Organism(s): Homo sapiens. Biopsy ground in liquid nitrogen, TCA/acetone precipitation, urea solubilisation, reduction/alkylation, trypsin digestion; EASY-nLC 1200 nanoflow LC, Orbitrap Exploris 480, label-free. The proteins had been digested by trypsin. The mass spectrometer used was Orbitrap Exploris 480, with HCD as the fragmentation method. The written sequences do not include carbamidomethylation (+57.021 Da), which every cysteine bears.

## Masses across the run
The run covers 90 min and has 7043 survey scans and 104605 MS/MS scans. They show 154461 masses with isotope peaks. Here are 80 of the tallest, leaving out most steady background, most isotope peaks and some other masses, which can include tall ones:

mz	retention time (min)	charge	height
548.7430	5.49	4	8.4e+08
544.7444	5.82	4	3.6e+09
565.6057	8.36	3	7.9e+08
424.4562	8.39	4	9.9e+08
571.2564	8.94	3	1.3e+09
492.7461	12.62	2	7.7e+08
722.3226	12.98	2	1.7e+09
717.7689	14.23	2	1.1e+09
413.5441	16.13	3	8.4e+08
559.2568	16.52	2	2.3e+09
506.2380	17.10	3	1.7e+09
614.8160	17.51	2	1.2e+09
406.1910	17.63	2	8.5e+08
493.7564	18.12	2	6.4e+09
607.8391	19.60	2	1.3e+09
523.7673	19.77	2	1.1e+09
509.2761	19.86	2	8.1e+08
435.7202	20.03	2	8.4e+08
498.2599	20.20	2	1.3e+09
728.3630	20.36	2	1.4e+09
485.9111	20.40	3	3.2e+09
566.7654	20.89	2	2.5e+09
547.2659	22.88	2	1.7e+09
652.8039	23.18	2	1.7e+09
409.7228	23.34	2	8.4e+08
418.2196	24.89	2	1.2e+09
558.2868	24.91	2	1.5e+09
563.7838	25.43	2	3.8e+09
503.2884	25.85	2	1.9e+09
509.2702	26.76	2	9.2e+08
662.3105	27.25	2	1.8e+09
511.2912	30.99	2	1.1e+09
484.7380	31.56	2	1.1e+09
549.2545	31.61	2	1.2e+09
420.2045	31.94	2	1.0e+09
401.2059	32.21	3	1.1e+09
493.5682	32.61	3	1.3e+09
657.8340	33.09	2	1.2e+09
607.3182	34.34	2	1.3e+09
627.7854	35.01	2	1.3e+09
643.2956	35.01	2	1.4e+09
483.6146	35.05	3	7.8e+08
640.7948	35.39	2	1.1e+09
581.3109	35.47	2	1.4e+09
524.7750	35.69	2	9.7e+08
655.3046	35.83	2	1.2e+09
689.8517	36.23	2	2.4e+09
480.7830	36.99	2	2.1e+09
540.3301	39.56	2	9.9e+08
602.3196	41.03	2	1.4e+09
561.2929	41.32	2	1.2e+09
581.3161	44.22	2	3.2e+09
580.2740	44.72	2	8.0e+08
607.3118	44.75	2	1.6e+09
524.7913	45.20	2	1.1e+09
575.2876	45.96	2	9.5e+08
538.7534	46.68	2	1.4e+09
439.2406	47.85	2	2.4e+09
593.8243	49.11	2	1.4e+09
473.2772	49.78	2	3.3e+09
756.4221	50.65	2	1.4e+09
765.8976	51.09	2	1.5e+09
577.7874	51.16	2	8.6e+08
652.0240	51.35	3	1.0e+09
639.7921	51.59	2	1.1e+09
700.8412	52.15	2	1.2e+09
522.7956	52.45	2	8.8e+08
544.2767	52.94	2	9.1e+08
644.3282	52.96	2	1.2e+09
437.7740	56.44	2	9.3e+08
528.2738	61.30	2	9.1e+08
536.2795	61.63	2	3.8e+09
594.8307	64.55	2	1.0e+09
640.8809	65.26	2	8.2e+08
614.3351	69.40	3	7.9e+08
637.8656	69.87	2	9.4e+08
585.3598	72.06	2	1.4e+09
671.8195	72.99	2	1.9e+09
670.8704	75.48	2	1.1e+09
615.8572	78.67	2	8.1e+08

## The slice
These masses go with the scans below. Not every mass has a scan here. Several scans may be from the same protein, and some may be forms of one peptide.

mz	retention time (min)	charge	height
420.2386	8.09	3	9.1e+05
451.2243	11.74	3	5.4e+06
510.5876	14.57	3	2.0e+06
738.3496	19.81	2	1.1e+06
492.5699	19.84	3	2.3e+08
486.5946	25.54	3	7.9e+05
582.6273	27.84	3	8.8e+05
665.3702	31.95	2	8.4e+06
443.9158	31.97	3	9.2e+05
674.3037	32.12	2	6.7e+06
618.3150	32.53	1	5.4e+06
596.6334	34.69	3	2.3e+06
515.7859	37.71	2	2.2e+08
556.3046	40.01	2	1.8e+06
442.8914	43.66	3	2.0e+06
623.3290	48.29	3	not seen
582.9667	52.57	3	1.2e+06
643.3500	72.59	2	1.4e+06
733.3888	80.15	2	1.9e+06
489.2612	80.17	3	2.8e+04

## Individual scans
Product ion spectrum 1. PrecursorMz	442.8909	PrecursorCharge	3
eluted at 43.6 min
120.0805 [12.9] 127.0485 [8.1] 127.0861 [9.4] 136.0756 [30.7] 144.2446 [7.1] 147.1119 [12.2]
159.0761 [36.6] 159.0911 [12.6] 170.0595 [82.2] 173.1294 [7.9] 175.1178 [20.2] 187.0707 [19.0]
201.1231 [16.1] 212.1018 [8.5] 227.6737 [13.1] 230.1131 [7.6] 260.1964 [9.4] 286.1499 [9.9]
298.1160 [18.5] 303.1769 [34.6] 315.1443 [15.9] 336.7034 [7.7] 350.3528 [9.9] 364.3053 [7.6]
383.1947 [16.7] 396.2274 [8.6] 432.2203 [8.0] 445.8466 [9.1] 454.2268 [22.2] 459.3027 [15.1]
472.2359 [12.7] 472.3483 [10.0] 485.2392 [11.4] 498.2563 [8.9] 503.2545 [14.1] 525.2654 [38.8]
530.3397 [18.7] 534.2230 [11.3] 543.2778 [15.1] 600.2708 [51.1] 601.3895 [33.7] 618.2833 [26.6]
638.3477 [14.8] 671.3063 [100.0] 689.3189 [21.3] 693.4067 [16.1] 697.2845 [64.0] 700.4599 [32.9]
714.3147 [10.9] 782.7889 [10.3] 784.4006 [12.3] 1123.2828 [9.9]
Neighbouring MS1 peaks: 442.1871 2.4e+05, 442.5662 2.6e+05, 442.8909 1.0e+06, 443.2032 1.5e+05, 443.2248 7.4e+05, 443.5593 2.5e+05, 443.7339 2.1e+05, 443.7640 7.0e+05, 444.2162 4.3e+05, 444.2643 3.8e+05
Peaks accounted for: -
Peptide call: unknown

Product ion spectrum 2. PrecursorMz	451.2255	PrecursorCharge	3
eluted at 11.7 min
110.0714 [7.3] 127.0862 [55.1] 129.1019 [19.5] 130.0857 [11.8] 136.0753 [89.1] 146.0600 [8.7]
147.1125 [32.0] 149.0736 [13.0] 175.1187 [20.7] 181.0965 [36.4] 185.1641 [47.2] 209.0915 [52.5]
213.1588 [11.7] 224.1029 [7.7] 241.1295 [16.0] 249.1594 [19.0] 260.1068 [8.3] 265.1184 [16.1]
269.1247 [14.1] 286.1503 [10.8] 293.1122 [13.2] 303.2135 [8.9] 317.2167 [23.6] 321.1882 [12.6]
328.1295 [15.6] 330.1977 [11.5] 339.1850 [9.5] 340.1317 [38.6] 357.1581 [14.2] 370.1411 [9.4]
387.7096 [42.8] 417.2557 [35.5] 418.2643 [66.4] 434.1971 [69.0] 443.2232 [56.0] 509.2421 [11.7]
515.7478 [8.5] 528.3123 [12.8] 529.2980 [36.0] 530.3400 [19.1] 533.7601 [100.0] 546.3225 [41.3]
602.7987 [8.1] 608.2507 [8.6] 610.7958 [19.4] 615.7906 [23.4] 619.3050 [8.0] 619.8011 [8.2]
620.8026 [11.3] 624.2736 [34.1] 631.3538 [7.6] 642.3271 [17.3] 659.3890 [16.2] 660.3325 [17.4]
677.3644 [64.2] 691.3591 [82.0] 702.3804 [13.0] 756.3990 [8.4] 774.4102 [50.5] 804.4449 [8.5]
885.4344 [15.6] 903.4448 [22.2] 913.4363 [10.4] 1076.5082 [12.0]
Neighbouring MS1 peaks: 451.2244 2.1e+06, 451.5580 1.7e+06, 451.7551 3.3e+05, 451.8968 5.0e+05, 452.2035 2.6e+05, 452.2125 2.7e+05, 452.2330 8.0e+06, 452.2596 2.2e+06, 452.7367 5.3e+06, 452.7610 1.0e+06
Peaks accounted for: y1 +R at 175.1187, y2 +K at 303.2135, y3 +N at 417.2557, y4 +I at 530.3400, y5 +E at 659.3890, y5^2+ at 330.1977, y6 +D at 774.4102, y6^2+ at 387.7096, y7 +E at 903.4448, y8^2+ +Y at 533.7601, y9^2+ +K(+43.01) at 619.3050, b2 +NK(+43.01) at 286.1503, y5-H2O^2+ at 321.1882, y6-H2O at 756.3990, y7-H2O at 885.4344, y7-H2O^2+ at 443.2232, y9-NH3^2+ at 610.7958, b2-NH3 at 269.1247, immonium Y at 136.0753, y9^2+ isotope at 619.8011
Peptide call: NK(+43.01)YEDEINKR (85%)
From: Keratin, type II cytoskeletal 8 (KRT8, P05787) (or a close relative)

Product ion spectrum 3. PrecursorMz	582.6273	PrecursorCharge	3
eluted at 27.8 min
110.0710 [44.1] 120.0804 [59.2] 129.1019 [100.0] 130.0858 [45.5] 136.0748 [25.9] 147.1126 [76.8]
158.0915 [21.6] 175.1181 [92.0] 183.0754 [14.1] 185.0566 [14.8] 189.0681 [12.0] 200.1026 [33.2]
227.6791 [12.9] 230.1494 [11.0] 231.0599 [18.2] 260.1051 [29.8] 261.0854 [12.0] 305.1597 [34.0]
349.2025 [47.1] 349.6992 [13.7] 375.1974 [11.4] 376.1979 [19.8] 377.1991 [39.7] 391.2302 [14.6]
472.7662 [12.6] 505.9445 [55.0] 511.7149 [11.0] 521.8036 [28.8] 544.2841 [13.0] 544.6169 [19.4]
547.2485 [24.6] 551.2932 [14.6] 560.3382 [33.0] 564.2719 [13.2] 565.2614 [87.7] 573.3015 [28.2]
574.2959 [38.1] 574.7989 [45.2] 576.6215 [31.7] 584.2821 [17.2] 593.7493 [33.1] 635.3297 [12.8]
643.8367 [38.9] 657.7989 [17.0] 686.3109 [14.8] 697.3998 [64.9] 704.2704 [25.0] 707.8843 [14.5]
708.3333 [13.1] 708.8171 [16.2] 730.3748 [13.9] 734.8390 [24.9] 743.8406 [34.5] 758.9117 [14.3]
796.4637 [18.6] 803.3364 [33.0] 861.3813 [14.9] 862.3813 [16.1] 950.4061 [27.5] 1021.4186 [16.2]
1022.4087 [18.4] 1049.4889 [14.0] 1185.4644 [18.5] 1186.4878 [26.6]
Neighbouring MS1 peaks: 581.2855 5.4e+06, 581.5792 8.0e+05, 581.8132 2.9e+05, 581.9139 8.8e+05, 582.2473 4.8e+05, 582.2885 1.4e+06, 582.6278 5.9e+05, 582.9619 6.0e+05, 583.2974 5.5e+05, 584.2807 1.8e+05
Peaks accounted for: y1 +K at 147.1126, y5 at 560.3382, y6 +H at 697.3998, y6^2+ at 349.2025, y7 +V at 796.4637, y9^2+ +VF at 521.8036, y11^2+ +ED at 643.8367, y12^2+ +K at 707.8843, y13^3+ +T at 505.9445, y14^3+ +D at 544.2841, b2 +N(+0.98)D at 231.0599, b6 at 704.2704, b7 +V at 803.3364, b8 +F at 950.4061, b11^2+ +VHQ at 657.7989, b13^2+ +TA at 743.8406, y1-H2O at 129.1019, y1-NH3 at 130.0858, y11-NH3^2+ at 635.3297, b13-H2O^2+ at 734.8390, precursor-H2O^3+ at 576.6215, immonium H at 110.0710, immonium F at 120.0804, y14^3+ isotope at 544.6169
Peptide call: N(+0.98)DTKEDVFVHQTAIK (98%)
From: Y-box-binding protein 1 (YBX1, P67809) (or a close relative)

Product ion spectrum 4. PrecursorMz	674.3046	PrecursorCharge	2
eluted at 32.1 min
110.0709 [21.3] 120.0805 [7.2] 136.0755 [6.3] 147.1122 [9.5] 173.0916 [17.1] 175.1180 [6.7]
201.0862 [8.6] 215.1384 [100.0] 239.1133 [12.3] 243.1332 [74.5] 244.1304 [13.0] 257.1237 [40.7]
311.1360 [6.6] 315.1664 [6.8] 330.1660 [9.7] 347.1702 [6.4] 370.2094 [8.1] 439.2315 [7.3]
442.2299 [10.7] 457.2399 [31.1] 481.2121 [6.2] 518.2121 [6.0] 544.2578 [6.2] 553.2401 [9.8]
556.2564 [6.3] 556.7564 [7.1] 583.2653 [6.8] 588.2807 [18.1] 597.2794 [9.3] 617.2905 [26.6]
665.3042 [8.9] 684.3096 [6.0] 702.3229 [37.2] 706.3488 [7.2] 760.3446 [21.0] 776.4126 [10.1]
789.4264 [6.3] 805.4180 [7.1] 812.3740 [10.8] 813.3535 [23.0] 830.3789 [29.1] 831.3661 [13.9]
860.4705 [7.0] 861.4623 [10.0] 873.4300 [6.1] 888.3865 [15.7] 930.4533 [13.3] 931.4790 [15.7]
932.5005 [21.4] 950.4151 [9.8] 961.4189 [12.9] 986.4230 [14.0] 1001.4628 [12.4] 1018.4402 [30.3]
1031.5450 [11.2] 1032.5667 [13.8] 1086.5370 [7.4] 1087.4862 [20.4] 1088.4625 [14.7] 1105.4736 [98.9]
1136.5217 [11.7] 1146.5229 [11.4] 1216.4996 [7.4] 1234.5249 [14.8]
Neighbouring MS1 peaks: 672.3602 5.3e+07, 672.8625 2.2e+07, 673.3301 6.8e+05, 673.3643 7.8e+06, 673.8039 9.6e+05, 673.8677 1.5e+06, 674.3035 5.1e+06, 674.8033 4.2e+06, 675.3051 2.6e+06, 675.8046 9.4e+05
Peaks accounted for: y2 +HT at 257.1237, y3 +I at 370.2094, y4 +S at 457.2399, y5 +M at 588.2807, y6 +N at 702.3229, y7 +Q at 830.3789, y8 +M at 961.4189, y8^2+ at 481.2121, y9 +G at 1018.4402, y10 +S at 1105.4736, y10^2+ at 553.2401, y11 +E at 1234.5249, b2 +LE at 243.1332, b3 +S at 330.1660, y2-H2O at 239.1133, y4-H2O at 439.2315, y6-H2O at 684.3096, y7-H2O at 812.3740, y7-NH3 at 813.3535, y11-H2O at 1216.4996, a2 at 215.1384, precursor-H2O^2+ at 665.3042, immonium H at 110.0709
Peptide call: LESGMQNMSIHT (99%)
From: Keratin, type II cytoskeletal 8 (KRT8, P05787) (or a close relative)

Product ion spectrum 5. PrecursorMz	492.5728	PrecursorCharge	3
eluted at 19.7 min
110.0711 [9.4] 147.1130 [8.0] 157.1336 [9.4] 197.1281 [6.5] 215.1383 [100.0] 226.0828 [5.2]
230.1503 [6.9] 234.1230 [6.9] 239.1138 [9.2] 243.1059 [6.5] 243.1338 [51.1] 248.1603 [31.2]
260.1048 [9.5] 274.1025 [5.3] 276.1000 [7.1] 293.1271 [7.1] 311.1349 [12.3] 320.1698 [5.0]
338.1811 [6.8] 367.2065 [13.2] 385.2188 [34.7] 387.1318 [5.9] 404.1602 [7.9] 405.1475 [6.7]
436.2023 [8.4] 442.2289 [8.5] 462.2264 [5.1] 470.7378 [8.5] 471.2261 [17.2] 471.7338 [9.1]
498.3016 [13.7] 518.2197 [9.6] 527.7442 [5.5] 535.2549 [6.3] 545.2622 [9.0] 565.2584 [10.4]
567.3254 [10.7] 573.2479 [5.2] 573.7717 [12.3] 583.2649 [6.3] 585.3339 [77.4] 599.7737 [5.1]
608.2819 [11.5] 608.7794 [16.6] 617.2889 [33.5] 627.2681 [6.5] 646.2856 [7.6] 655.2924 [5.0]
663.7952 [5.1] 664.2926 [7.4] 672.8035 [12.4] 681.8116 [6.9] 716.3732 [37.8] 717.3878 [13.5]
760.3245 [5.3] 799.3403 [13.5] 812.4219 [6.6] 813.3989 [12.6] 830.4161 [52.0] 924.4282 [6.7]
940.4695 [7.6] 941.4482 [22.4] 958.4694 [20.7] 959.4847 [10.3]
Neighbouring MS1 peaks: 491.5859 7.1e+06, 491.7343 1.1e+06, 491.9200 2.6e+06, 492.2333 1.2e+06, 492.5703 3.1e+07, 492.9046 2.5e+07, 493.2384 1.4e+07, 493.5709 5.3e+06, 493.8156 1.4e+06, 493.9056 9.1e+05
Against scan 4, this peptide measures about 128.10 Da heavier. Recurring here: that scan's b2. Moved by the same mass: scan 4's y2 to 385.2188 (y3 here), y3 to 498.3016 (y4 here), y4 to 585.3339 (y5 here), y5 to 716.3732 (y6 here), y6 to 830.4161 (y7 here).
Peaks accounted for: y1 +K at 147.1130, y2 +T at 248.1603, y3 +H at 385.2188, y4 +I at 498.3016, y5 +S at 585.3339, y6 +M at 716.3732, y7 +N at 830.4161, y8 +Q at 958.4694, y9^2+ +M at 545.2622, y10^2+ +G at 573.7717, y11^2+ +S at 617.2889, y12^2+ +E at 681.8116, b2 +LE at 243.1338, b6 at 646.2856, b7 +N at 760.3245, y2-H2O at 230.1503, y3-H2O at 367.2065, y5-H2O at 567.3254, y7-NH3 at 813.3989, y8-H2O at 940.4695, y8-NH3 at 941.4482, y8-H2O^2+ at 470.7378, y8-NH3^2+ at 471.2261, y10-NH3^2+ at 565.2584, y11-H2O^2+ at 608.2819, y11-NH3^2+ at 608.7794, y12-H2O^2+ at 672.8035, a2 at 215.1383, int HT at 239.1138, int QN at 243.1059, int MQ at 260.1048, int ESG at 274.1025, int SGM at 276.1000, int SIH-H2O at 320.1698, int SIH at 338.1811, int SGMQ at 404.1602, immonium H at 110.0711
Peptide call: LESGMQNMSIHTK (99%)
From: Keratin, type II cytoskeletal 8 (KRT8, P05787) (or a close relative)

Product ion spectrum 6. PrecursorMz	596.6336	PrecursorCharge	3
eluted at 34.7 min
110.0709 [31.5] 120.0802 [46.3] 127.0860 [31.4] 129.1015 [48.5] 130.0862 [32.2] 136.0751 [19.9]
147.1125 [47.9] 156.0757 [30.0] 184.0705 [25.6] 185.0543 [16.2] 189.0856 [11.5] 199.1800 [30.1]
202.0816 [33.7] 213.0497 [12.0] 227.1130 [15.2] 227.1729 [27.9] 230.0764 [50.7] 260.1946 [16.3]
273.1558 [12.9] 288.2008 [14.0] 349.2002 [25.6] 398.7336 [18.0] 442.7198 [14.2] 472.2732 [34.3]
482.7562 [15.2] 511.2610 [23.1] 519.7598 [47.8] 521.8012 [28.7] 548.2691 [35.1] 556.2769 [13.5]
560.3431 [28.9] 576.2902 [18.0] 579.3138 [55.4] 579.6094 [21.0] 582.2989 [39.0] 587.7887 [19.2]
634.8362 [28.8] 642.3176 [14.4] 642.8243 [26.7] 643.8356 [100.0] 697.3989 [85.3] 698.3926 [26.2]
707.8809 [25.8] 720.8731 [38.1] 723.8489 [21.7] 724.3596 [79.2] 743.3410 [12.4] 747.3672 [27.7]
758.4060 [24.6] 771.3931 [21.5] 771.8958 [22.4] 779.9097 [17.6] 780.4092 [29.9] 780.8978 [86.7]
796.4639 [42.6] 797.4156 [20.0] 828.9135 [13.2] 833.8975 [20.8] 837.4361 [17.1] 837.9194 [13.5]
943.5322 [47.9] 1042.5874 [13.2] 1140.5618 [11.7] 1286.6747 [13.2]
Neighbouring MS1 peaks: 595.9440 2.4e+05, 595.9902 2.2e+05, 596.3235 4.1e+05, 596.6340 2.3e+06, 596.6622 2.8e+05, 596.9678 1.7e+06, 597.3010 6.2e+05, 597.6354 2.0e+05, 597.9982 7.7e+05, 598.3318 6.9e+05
Compared with scan 3, this peptide measures about 42.02 Da heavier. Recurring here: that scan's y1, y5, y6, y6^2+, y7, y9^2+ and y11^2+.
Peaks accounted for: y1 +K at 147.1125, y2 +I at 260.1946, y5 +QTA at 560.3431, y6 +H at 697.3989, y6^2+ at 349.2002, y7 +V at 796.4639, y7^2+ at 398.7336, y8 +F at 943.5322, y8^2+ at 472.2732, y9 +V at 1042.5874, y9^2+ at 521.8012, y10^2+ +D at 579.3138, y11 +E at 1286.6747, y11^2+ at 643.8356, y13^2+ +TK(+43.01) at 779.9097, y14^2+ +D at 837.4361, b2 +ND at 230.0764, y1-H2O at 129.1015, y1-NH3 at 130.0862, y11-H2O^2+ at 634.8362, y12-NH3^2+ at 720.8731, y13-NH3^2+ at 771.3931, y14-NH3^2+ at 828.9135, b2-NH3 at 213.0497, a2 at 202.0816, int TK(+43.01) at 273.1558, immonium H at 110.0709, immonium F at 120.0802, y13-NH3^2+ isotope at 771.8958, y13^2+ isotope at 780.4092
Peptide call: NDTK(+43.01)EDVFVHQTAIK (90%)
From: Y-box-binding protein 1 (YBX1, P67809) (or a close relative)

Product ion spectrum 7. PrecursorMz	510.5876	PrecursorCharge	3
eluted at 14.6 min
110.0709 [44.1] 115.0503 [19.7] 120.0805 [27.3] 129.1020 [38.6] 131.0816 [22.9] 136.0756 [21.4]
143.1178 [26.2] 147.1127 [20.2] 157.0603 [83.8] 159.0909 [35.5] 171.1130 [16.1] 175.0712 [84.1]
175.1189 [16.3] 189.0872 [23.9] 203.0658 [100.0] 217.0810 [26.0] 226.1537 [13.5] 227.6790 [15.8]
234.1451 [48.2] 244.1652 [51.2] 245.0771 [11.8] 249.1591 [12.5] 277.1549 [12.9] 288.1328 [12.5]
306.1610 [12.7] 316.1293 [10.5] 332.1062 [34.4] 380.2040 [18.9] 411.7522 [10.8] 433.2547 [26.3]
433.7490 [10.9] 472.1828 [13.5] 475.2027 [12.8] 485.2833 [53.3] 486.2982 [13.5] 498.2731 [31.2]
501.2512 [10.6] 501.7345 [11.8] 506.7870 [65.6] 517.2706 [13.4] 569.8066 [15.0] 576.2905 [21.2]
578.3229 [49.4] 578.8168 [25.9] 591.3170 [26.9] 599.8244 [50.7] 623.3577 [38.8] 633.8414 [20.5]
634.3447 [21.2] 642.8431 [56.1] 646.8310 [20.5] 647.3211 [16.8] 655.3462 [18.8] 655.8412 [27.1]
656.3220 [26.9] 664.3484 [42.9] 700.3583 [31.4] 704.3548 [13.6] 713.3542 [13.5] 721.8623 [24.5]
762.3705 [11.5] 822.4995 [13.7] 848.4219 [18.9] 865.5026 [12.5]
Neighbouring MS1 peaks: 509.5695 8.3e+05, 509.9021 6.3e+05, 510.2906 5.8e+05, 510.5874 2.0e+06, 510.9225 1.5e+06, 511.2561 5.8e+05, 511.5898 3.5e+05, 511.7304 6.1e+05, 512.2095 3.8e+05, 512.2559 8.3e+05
Peaks accounted for: y1 +K at 147.1127, y2 +P at 244.1652, y4 +NK at 486.2982, y5 +H at 623.3577, y7 +AK(+43.01) at 865.5026, y7^2+ at 433.2547, y8^2+ +F at 506.7870, y9^2+ +W at 599.8244, y10^2+ +E at 664.3484, y11^2+ +D at 721.8623, b2 +SD at 203.0658, b3 +E at 332.1062, y1-H2O at 129.1020, y2-H2O at 226.1537, y8-NH3^2+ at 498.2731, y9-NH3^2+ at 591.3170, y10-H2O^2+ at 655.3462, y10-NH3^2+ at 655.8412, y11-NH3^2+ at 713.3542, a2 at 175.0712, int DE-CO at 217.0810, int DE at 245.0771, int EW-CO at 288.1328, int EW at 316.1293, int AK(+43.01)H at 380.2040, int WFAK(+43.01) at 576.2905, immonium H at 110.0709, immonium F at 120.0805, immonium W at 159.0909
Peptide call: SDEWFAK(+43.01)HNKPK (85%)
From: Glyoxalase domain-containing protein 4 (GLOD4, Q9HC38)

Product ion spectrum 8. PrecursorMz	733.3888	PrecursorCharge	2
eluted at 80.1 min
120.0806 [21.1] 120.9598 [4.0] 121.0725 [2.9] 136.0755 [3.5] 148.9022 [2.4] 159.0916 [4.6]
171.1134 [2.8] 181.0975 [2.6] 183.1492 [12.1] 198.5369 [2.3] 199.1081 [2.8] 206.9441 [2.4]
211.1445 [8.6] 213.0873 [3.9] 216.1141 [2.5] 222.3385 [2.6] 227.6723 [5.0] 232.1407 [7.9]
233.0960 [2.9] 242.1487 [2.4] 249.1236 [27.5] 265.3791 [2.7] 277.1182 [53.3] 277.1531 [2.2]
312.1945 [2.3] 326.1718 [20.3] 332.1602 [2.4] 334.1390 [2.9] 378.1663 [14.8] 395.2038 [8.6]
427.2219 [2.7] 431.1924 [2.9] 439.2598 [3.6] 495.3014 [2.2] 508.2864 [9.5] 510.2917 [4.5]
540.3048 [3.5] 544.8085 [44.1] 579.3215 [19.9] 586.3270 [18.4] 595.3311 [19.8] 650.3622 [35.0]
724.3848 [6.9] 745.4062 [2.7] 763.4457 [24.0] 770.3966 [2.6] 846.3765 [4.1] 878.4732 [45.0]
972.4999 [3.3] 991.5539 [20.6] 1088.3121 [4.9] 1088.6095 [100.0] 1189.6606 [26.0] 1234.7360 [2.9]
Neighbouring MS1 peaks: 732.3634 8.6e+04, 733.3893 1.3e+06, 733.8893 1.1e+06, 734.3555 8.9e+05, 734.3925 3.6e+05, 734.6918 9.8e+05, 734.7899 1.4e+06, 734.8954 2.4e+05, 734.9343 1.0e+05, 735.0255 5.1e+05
Peaks accounted for: y2 +GR at 232.1407, y3 +Y at 395.2038, y4 +L at 508.2864, y5 +A at 579.3215, y6 +A at 650.3622, y7 +L at 763.4457, y8 +D at 878.4732, y9 +L at 991.5539, y10 +P at 1088.6095, y10^2+ at 544.8085, y11 +T at 1189.6606, y11^2+ at 595.3311, b2 +FE at 277.1182, b3 +T at 378.1663, y11-H2O^2+ at 586.3270, a2 at 249.1236, precursor-H2O^2+ at 724.3848, int TP-CO at 171.1134, int TP-H2O at 181.0975, int PL-CO at 183.1492, int TP at 199.1081, int PL at 211.1445, int LY at 277.1531, int TPL at 312.1945, int PLD at 326.1718, int TPLD at 427.2219, int PLDLA at 510.2917, immonium F at 120.0806, immonium Y at 136.0755
Peptide call: FETPLDLAALYGR (99%)
From: Ankyrin repeat and SAM domain-containing protein 1A (ANKS1A, Q92625)

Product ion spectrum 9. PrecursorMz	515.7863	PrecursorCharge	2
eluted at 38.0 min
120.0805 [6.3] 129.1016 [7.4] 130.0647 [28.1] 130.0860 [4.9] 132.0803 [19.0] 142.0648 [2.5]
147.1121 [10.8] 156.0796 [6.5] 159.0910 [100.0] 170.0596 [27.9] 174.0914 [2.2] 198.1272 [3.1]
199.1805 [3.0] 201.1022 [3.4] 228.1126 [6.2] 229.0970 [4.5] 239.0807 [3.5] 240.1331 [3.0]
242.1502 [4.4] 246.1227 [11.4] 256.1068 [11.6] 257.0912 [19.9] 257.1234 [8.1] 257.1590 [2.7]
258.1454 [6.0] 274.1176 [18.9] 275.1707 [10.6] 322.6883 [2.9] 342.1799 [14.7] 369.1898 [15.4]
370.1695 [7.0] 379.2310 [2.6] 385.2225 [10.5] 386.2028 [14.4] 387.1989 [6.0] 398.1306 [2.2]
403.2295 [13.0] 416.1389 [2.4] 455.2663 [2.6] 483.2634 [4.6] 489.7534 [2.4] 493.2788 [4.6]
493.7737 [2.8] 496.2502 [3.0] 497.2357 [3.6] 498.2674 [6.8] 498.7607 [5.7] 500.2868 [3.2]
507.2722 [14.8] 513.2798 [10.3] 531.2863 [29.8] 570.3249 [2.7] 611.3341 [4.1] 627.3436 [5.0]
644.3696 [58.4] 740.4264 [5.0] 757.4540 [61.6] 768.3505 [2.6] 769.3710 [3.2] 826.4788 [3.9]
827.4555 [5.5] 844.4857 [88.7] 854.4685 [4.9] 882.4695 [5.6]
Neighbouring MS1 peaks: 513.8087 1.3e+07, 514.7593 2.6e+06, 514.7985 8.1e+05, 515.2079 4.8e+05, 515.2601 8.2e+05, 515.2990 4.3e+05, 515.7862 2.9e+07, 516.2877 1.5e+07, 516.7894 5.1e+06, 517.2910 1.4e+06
Peaks accounted for: y1 +K at 147.1121, y2 +Q at 275.1707, y3 +Q at 403.2295, y4 +Q at 531.2863, y5 +L at 644.3696, y5^2+ at 322.6883, y6 +L at 757.4540, y6^2+ at 379.2310, y7 +S at 844.4857, b2 +WS at 274.1176, b3 +L at 387.1989, b4 +L at 500.2868, y1-H2O at 129.1016, y1-NH3 at 130.0860, y2-H2O at 257.1590, y2-NH3 at 258.1454, y3-NH3 at 386.2028, y4-H2O at 513.2798, y5-NH3 at 627.3436, y6-NH3 at 740.4264, y7-H2O at 826.4788, y7-NH3 at 827.4555, b2-H2O at 256.1068, b3-H2O at 369.1898, a2 at 246.1227, precursor-NH3^2+ at 507.2722, int LQ at 242.1502, int QQ at 257.1234, int LQQQ at 498.2674, immonium W at 159.0910
Peptide call: WSLLQQQK (99%)
From: Keratin, type II cytoskeletal 8 (KRT8, P05787) (or a close relative)

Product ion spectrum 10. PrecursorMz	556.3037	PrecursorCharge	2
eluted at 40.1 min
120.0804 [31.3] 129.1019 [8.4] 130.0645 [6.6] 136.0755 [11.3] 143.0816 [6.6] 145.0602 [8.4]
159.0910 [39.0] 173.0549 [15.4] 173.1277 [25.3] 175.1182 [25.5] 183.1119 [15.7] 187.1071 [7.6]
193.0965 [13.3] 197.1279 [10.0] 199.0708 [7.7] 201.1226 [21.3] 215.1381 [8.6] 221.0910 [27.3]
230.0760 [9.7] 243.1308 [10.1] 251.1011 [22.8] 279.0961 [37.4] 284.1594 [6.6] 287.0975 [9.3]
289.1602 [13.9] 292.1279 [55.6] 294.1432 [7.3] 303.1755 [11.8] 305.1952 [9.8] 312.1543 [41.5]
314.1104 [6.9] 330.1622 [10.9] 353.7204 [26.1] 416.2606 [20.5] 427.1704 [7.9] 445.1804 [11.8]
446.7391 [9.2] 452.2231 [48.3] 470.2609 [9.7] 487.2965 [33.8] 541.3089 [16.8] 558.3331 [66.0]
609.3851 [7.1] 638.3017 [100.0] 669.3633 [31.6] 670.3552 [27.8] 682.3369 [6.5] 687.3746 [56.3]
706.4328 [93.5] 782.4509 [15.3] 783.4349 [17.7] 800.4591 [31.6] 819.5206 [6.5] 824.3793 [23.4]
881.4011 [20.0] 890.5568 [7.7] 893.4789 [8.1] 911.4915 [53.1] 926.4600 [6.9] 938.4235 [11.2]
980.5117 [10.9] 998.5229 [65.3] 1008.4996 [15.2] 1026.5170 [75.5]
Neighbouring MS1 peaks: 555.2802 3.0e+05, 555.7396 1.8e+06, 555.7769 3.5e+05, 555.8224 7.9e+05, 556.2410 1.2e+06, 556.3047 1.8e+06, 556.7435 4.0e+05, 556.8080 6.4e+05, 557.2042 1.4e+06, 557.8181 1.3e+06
Peaks accounted for: y1 +R at 175.1182, y2 +Q at 303.1755, y3 +L at 416.2606, y4 +A at 487.2965, y5 +A at 558.3331, y6 +E at 687.3746, y7 +L at 800.4591, y8 +E(-18.01) at 911.4915, y9 +S at 998.5229, b2 +LS at 201.1226, b3 +E(-18.01) at 312.1543, y5-NH3 at 541.3089, y6-H2O at 669.3633, y6-NH3 at 670.3552, y7-H2O at 782.4509, y7-NH3 at 783.4349, y8-H2O at 893.4789, y9-H2O at 980.5117, b2-H2O at 183.1119, b3-H2O at 294.1432, a2 at 173.1277, a3 at 284.1594, int AA at 143.0816, int SE(-18.01) at 199.0708, int LE-CO at 215.1381, int LE at 243.1308
Peptide call: LSE(-18.01)LEAALQR (90%)
From: Keratin, type II cytoskeletal 8 (KRT8, P05787) (or a close relative)

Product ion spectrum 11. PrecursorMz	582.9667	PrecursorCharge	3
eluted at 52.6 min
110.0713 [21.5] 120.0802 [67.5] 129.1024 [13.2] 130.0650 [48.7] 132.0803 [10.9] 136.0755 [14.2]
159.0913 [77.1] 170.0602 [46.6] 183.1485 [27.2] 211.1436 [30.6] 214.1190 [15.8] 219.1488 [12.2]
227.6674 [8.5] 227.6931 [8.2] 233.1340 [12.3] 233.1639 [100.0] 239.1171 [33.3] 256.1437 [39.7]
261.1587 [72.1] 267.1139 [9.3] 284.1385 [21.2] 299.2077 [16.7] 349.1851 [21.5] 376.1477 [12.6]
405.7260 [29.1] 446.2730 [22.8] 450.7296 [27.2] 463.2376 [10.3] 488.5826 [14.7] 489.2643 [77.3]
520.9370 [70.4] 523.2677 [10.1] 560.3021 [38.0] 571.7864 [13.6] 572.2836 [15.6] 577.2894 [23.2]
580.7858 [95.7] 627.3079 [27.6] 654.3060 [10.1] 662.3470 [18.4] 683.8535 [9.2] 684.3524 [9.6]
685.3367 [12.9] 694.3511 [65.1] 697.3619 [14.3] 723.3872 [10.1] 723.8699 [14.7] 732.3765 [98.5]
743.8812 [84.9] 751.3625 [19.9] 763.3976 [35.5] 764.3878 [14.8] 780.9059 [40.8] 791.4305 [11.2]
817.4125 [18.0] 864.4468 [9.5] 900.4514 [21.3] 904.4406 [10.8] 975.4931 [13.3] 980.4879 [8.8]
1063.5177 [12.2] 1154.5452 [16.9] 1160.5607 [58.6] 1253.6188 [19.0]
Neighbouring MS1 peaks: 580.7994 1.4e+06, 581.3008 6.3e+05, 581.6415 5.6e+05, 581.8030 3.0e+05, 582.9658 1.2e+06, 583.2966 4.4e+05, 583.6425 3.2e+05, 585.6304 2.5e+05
Peaks accounted for: y5 at 489.2643, y6 +A at 560.3021, y7 +H at 697.3619, y7^2+ at 349.1851, y8^2+ +I at 405.7260, y9^2+ +D at 463.2376, y11 +ND at 1154.5452, y12 +V at 1253.6188, y12^2+ at 627.3079, y13^2+ +L at 683.8535, y14^2+ +P at 732.3765, y15^2+ +P at 780.9059, y15^3+ at 520.9370, b2 +WP at 284.1385, y1-H2O at 129.1024, y14-NH3^2+ at 723.8699, a2 at 256.1437, precursor-NH3^3+ at 577.2894, int PLVNDD at 654.3060, immonium H at 110.0713, immonium W at 159.0913, y13^2+ isotope at 684.3524
Peptide call: WPPLVNDDIHAPGTSK (99%)
From: Very large A-kinase anchor protein (CRYBG3, Q68DQ2)

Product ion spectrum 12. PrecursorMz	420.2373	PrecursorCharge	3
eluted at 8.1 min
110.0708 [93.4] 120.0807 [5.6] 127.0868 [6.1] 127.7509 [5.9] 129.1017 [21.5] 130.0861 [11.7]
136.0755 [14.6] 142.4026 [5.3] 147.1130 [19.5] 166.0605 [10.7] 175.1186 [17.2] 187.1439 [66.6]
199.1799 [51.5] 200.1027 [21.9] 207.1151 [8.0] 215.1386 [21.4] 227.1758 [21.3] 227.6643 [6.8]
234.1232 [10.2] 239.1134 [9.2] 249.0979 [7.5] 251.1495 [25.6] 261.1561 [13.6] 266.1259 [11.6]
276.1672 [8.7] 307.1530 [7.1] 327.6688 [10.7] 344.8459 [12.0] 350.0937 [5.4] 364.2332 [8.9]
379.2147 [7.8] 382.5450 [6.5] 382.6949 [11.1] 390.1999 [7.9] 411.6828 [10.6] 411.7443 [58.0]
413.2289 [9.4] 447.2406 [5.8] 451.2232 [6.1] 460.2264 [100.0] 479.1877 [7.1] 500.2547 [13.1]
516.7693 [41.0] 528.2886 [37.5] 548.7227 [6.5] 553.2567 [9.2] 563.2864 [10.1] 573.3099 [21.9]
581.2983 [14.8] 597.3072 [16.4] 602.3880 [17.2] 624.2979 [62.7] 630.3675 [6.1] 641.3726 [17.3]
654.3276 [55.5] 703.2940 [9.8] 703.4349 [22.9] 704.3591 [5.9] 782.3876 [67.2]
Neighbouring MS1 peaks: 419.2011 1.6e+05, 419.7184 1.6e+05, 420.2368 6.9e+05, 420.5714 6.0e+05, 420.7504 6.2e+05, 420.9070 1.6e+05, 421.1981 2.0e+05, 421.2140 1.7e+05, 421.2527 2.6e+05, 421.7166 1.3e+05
Peaks accounted for: y1 +R at 175.1186, y2 +T at 276.1672, y3 +H at 413.2289, y3^2+ at 207.1151, y4 +S at 500.2547, y5 +P at 597.3072, y6 +G at 654.3276, y6^2+ at 327.6688, y7 +Q at 782.3876, y8^2+ +H at 460.2264, y8^3+ at 307.1530, y9^2+ +I at 516.7693, y9^3+ at 344.8459, y10^2+ +L at 573.3099, y10^3+ at 382.5450, b2 +LL at 227.1758, y7-H2O^2+ at 382.6949, y8-H2O^2+ at 451.2232, a2 at 199.1799, int HT at 239.1134, int IH at 251.1495, int HQ at 266.1259, int LIH at 364.2332, immonium H at 110.0708
Peptide call: LLIHQGPSHTR (99%)
From: Ankyrin repeat and SAM domain-containing protein 1A (ANKS1A, Q92625)

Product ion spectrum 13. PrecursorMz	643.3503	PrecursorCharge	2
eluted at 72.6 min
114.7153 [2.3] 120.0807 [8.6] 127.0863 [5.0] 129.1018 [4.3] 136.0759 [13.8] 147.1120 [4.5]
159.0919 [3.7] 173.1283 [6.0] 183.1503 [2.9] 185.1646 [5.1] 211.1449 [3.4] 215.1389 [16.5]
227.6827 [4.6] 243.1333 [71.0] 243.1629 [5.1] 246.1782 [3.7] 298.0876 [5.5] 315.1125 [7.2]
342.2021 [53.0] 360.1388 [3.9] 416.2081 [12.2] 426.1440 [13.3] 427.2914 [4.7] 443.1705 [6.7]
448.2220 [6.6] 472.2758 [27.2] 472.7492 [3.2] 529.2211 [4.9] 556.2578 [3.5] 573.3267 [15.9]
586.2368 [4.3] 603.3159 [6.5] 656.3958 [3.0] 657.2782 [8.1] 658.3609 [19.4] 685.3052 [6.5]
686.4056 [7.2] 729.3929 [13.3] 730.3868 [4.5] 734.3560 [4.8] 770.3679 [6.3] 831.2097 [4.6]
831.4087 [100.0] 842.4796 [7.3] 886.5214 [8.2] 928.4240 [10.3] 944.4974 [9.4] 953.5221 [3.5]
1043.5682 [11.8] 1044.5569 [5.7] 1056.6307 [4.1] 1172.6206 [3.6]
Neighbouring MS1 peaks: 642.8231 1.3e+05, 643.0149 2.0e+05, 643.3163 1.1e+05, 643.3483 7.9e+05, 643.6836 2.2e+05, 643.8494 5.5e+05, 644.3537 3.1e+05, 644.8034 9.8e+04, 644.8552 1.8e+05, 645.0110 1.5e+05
Peaks accounted for: y1 +K at 147.1120, y2 +V at 246.1782, y4 +PE at 472.2758, y5 +M at 603.3159, y6 +M at 734.3560, y7 +P at 831.4087, y7^2+ at 416.2081, y8 +I at 944.4974, y8^2+ at 472.7492, y9 +V at 1043.5682, b2 +IE at 243.1333, b3 +V at 342.2021, y1-H2O at 129.1018, a2 at 215.1389, int IP-CO at 183.1503, int IP at 211.1449, int PMM at 360.1388, int PMMPE at 586.2368, int PMMPEV at 685.3052
Peptide call: IEVIPMMPEVK (99%)
From: Very large A-kinase anchor protein (CRYBG3, Q68DQ2)

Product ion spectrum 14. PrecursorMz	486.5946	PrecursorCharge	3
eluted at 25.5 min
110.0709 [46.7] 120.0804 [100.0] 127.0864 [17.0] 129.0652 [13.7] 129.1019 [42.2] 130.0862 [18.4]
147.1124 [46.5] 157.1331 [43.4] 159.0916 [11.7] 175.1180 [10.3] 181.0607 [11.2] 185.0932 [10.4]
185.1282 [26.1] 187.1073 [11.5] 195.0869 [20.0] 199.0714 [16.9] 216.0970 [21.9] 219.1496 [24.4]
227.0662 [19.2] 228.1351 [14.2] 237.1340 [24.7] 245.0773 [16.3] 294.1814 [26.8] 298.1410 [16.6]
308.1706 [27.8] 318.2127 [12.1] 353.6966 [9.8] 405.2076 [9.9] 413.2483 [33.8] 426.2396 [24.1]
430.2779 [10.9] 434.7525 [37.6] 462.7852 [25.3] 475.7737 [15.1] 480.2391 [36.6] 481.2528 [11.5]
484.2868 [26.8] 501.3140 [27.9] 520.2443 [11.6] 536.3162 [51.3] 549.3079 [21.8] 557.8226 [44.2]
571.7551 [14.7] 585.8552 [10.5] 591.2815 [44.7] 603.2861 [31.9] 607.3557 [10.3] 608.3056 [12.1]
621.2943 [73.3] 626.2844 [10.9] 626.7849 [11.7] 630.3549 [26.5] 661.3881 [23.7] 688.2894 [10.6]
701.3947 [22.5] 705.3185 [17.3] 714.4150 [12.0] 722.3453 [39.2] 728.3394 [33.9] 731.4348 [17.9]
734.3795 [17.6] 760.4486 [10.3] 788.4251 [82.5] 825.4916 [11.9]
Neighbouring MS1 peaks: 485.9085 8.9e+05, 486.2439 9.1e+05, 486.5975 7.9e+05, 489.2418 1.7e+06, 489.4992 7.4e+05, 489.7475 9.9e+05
Peaks accounted for: y1 +K at 147.1124, y2 +K(+43.01) at 318.2127, y6 at 731.4348, y7^2+ +H at 434.7525, y8^2+ +V at 484.2868, y9^2+ +F at 557.8226, y10^2+ +V at 607.3557, b2 +ED at 245.0773, y1-H2O at 129.1019, y1-NH3 at 130.0862, y6-NH3 at 714.4150, y7-NH3^2+ at 426.2396, y8-NH3^2+ at 475.7737, y9-NH3^2+ at 549.3079, b2-H2O at 227.0662, immonium H at 110.0709, immonium F at 120.0804
Peptide call: EDVFVHQTAIK(+43.01)K (90%)
From: Y-box-binding protein 1 (YBX1, P67809) (or a close relative)

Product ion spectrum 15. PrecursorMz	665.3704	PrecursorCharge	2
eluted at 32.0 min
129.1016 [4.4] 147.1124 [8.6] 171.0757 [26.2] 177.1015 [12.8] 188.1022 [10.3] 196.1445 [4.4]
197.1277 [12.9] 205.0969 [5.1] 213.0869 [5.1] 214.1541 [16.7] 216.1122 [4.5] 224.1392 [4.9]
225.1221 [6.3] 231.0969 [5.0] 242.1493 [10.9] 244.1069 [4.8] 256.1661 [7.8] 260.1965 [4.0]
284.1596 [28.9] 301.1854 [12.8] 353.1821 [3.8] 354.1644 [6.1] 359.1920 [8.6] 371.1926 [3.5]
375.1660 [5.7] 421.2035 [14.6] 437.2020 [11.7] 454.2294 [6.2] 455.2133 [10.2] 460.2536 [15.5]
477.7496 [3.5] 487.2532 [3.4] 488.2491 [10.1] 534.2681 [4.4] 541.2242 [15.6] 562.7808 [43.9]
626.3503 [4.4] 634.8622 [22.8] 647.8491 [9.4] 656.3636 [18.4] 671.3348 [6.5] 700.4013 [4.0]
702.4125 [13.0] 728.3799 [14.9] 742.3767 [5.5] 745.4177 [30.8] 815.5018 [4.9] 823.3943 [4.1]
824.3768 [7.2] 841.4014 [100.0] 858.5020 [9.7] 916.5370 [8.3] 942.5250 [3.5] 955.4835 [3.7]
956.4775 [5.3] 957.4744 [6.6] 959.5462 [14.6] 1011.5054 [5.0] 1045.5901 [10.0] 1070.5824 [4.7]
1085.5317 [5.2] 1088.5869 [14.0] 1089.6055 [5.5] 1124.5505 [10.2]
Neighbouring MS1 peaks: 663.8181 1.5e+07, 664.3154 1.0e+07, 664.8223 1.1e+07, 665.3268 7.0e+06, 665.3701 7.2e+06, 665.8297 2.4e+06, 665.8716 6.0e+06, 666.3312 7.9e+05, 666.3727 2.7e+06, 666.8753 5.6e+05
Peaks accounted for: y1 +K at 147.1124, y2 +L at 260.1965, y6 at 745.4177, y7 +L at 858.5020, y8 +T at 959.5462, y9 +E at 1088.5869, b2 +QL at 242.1493, b3 +E at 371.1926, y1-H2O at 129.1016, y8-NH3 at 942.5250, y9-H2O at 1070.5824, b2-H2O at 224.1392, b2-NH3 at 225.1221, b3-H2O at 353.1821, b3-NH3 at 354.1644, b4-H2O at 454.2294, b4-NH3 at 455.2133, a2 at 214.1541, precursor-H2O^2+ at 656.3636
Peptide call: QLETLGQEK(+43.01)LK (85%)
From: Keratin, type II cytoskeletal 8 (KRT8, P05787) (or a close relative)

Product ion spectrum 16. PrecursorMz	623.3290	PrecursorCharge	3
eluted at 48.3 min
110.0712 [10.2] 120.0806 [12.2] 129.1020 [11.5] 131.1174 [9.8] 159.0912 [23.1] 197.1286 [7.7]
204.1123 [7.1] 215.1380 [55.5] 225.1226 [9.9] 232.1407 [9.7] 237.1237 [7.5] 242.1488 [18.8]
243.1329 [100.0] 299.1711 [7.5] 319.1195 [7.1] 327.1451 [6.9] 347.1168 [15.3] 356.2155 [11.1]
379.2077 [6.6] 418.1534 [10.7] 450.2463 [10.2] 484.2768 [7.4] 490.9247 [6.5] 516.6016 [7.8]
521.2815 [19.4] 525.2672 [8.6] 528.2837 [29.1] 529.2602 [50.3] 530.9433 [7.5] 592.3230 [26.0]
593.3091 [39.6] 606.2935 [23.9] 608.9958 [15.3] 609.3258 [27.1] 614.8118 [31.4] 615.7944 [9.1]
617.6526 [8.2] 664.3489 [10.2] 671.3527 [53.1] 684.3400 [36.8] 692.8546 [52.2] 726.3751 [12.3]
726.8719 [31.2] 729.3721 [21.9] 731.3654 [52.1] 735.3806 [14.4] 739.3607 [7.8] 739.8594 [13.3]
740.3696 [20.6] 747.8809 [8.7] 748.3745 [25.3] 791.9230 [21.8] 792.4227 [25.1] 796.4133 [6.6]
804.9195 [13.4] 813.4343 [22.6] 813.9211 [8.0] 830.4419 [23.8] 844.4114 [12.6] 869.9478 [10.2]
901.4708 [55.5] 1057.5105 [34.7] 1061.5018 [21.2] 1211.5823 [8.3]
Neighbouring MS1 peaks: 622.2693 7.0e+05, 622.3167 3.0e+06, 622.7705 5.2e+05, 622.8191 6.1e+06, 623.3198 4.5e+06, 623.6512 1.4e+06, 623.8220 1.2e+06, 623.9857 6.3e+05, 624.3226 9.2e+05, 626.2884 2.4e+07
Peaks accounted for: y2 +GR at 232.1407, y3 +F at 379.2077, y4 +A at 450.2463, y5 +A at 521.2815, y6 +A at 592.3230, y7 +H at 729.3721, y8 +D at 844.4114, y11 +GGV at 1057.5105, y11^2+ at 529.2602, y12^2+ +K(+43.01) at 614.8118, y13^2+ +V at 664.3489, y14^2+ +G at 692.8546, y16^2+ +LQ at 813.4343, b2 +LE at 243.1329, b3 +L at 356.2155, b4 +Q at 484.2768, y12-NH3 at 1211.5823, y12-NH3^2+ at 606.2935, y14-NH3^2+ at 684.3400, y15-H2O^2+ at 747.8809, y15-NH3^2+ at 748.3745, y16-NH3^2+ at 804.9195, b2-H2O at 225.1226, a2 at 215.1380, precursor-NH3^3+ at 617.6526, int LQ at 242.1488, int LQG at 299.1711, immonium H at 110.0712, immonium F at 120.0806
Peptide call: LELQGVK(+43.01)GGVDHAAAFGR (90%)
From: Glyoxalase domain-containing protein 4 (GLOD4, Q9HC38)

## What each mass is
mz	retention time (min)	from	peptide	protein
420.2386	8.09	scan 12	LLIHQGPSHTR	ANKS1A
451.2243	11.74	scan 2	NK(+43.01)YEDEINKR	KRT8 (or a close relative)
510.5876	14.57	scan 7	SDEWFAK(+43.01)HNKPK	GLOD4
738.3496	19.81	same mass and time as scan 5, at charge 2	LESGMQNMSIHTK	KRT8 (or a close relative)
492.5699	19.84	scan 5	LESGMQNMSIHTK	KRT8 (or a close relative)
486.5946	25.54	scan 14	EDVFVHQTAIK(+43.01)K	YBX1 (or a close relative)
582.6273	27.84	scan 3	N(+0.98)DTKEDVFVHQTAIK	YBX1 (or a close relative)
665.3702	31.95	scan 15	QLETLGQEK(+43.01)LK	KRT8 (or a close relative)
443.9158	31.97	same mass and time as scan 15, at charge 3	QLETLGQEK(+43.01)LK	KRT8 (or a close relative)
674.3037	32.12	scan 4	LESGMQNMSIHT	KRT8 (or a close relative)
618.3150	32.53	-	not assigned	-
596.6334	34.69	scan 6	NDTK(+43.01)EDVFVHQTAIK	YBX1 (or a close relative)
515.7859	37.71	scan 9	WSLLQQQK	KRT8 (or a close relative)
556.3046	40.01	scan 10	LSE(-18.01)LEAALQR	KRT8 (or a close relative)
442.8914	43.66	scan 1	not assigned	-
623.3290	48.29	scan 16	LELQGVK(+43.01)GGVDHAAAFGR	GLOD4
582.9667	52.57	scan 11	WPPLVNDDIHAPGTSK	CRYBG3
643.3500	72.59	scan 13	IEVIPMMPEVK	CRYBG3
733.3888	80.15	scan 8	FETPLDLAALYGR	ANKS1A
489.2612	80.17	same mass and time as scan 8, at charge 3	FETPLDLAALYGR	ANKS1A

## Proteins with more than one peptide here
- Scans 2, 4, 5, 9, 10 and 15: 6 peptides of Keratin, type II cytoskeletal 8 (KRT8, P05787). These scans cover residues 123-130, 150-160, 177-186, 353-362 and 402-414 of its 483 residues. 1 of the peptides could also come from a close relative.
- Scans 3, 6 and 14: 2 peptides of Y-box-binding protein 1 (YBX1, P67809). These scans cover residues 78-93 of its 324 residues. Each could also come from a close relative.
- Scans 7 and 16: 2 peptides of Glyoxalase domain-containing protein 4 (GLOD4, Q9HC38). These scans cover residues 199-216 and 299-310 of its 313 residues.
- Scans 8 and 12: 2 peptides of Ankyrin repeat and SAM domain-containing protein 1A (ANKS1A, Q92625). These scans cover residues 131-141 and 182-194 of its 1134 residues.
- Scans 11 and 13: 2 peptides of Very large A-kinase anchor protein (CRYBG3, Q68DQ2). These scans cover residues 1478-1493 and 1634-1644 of its 2970 residues.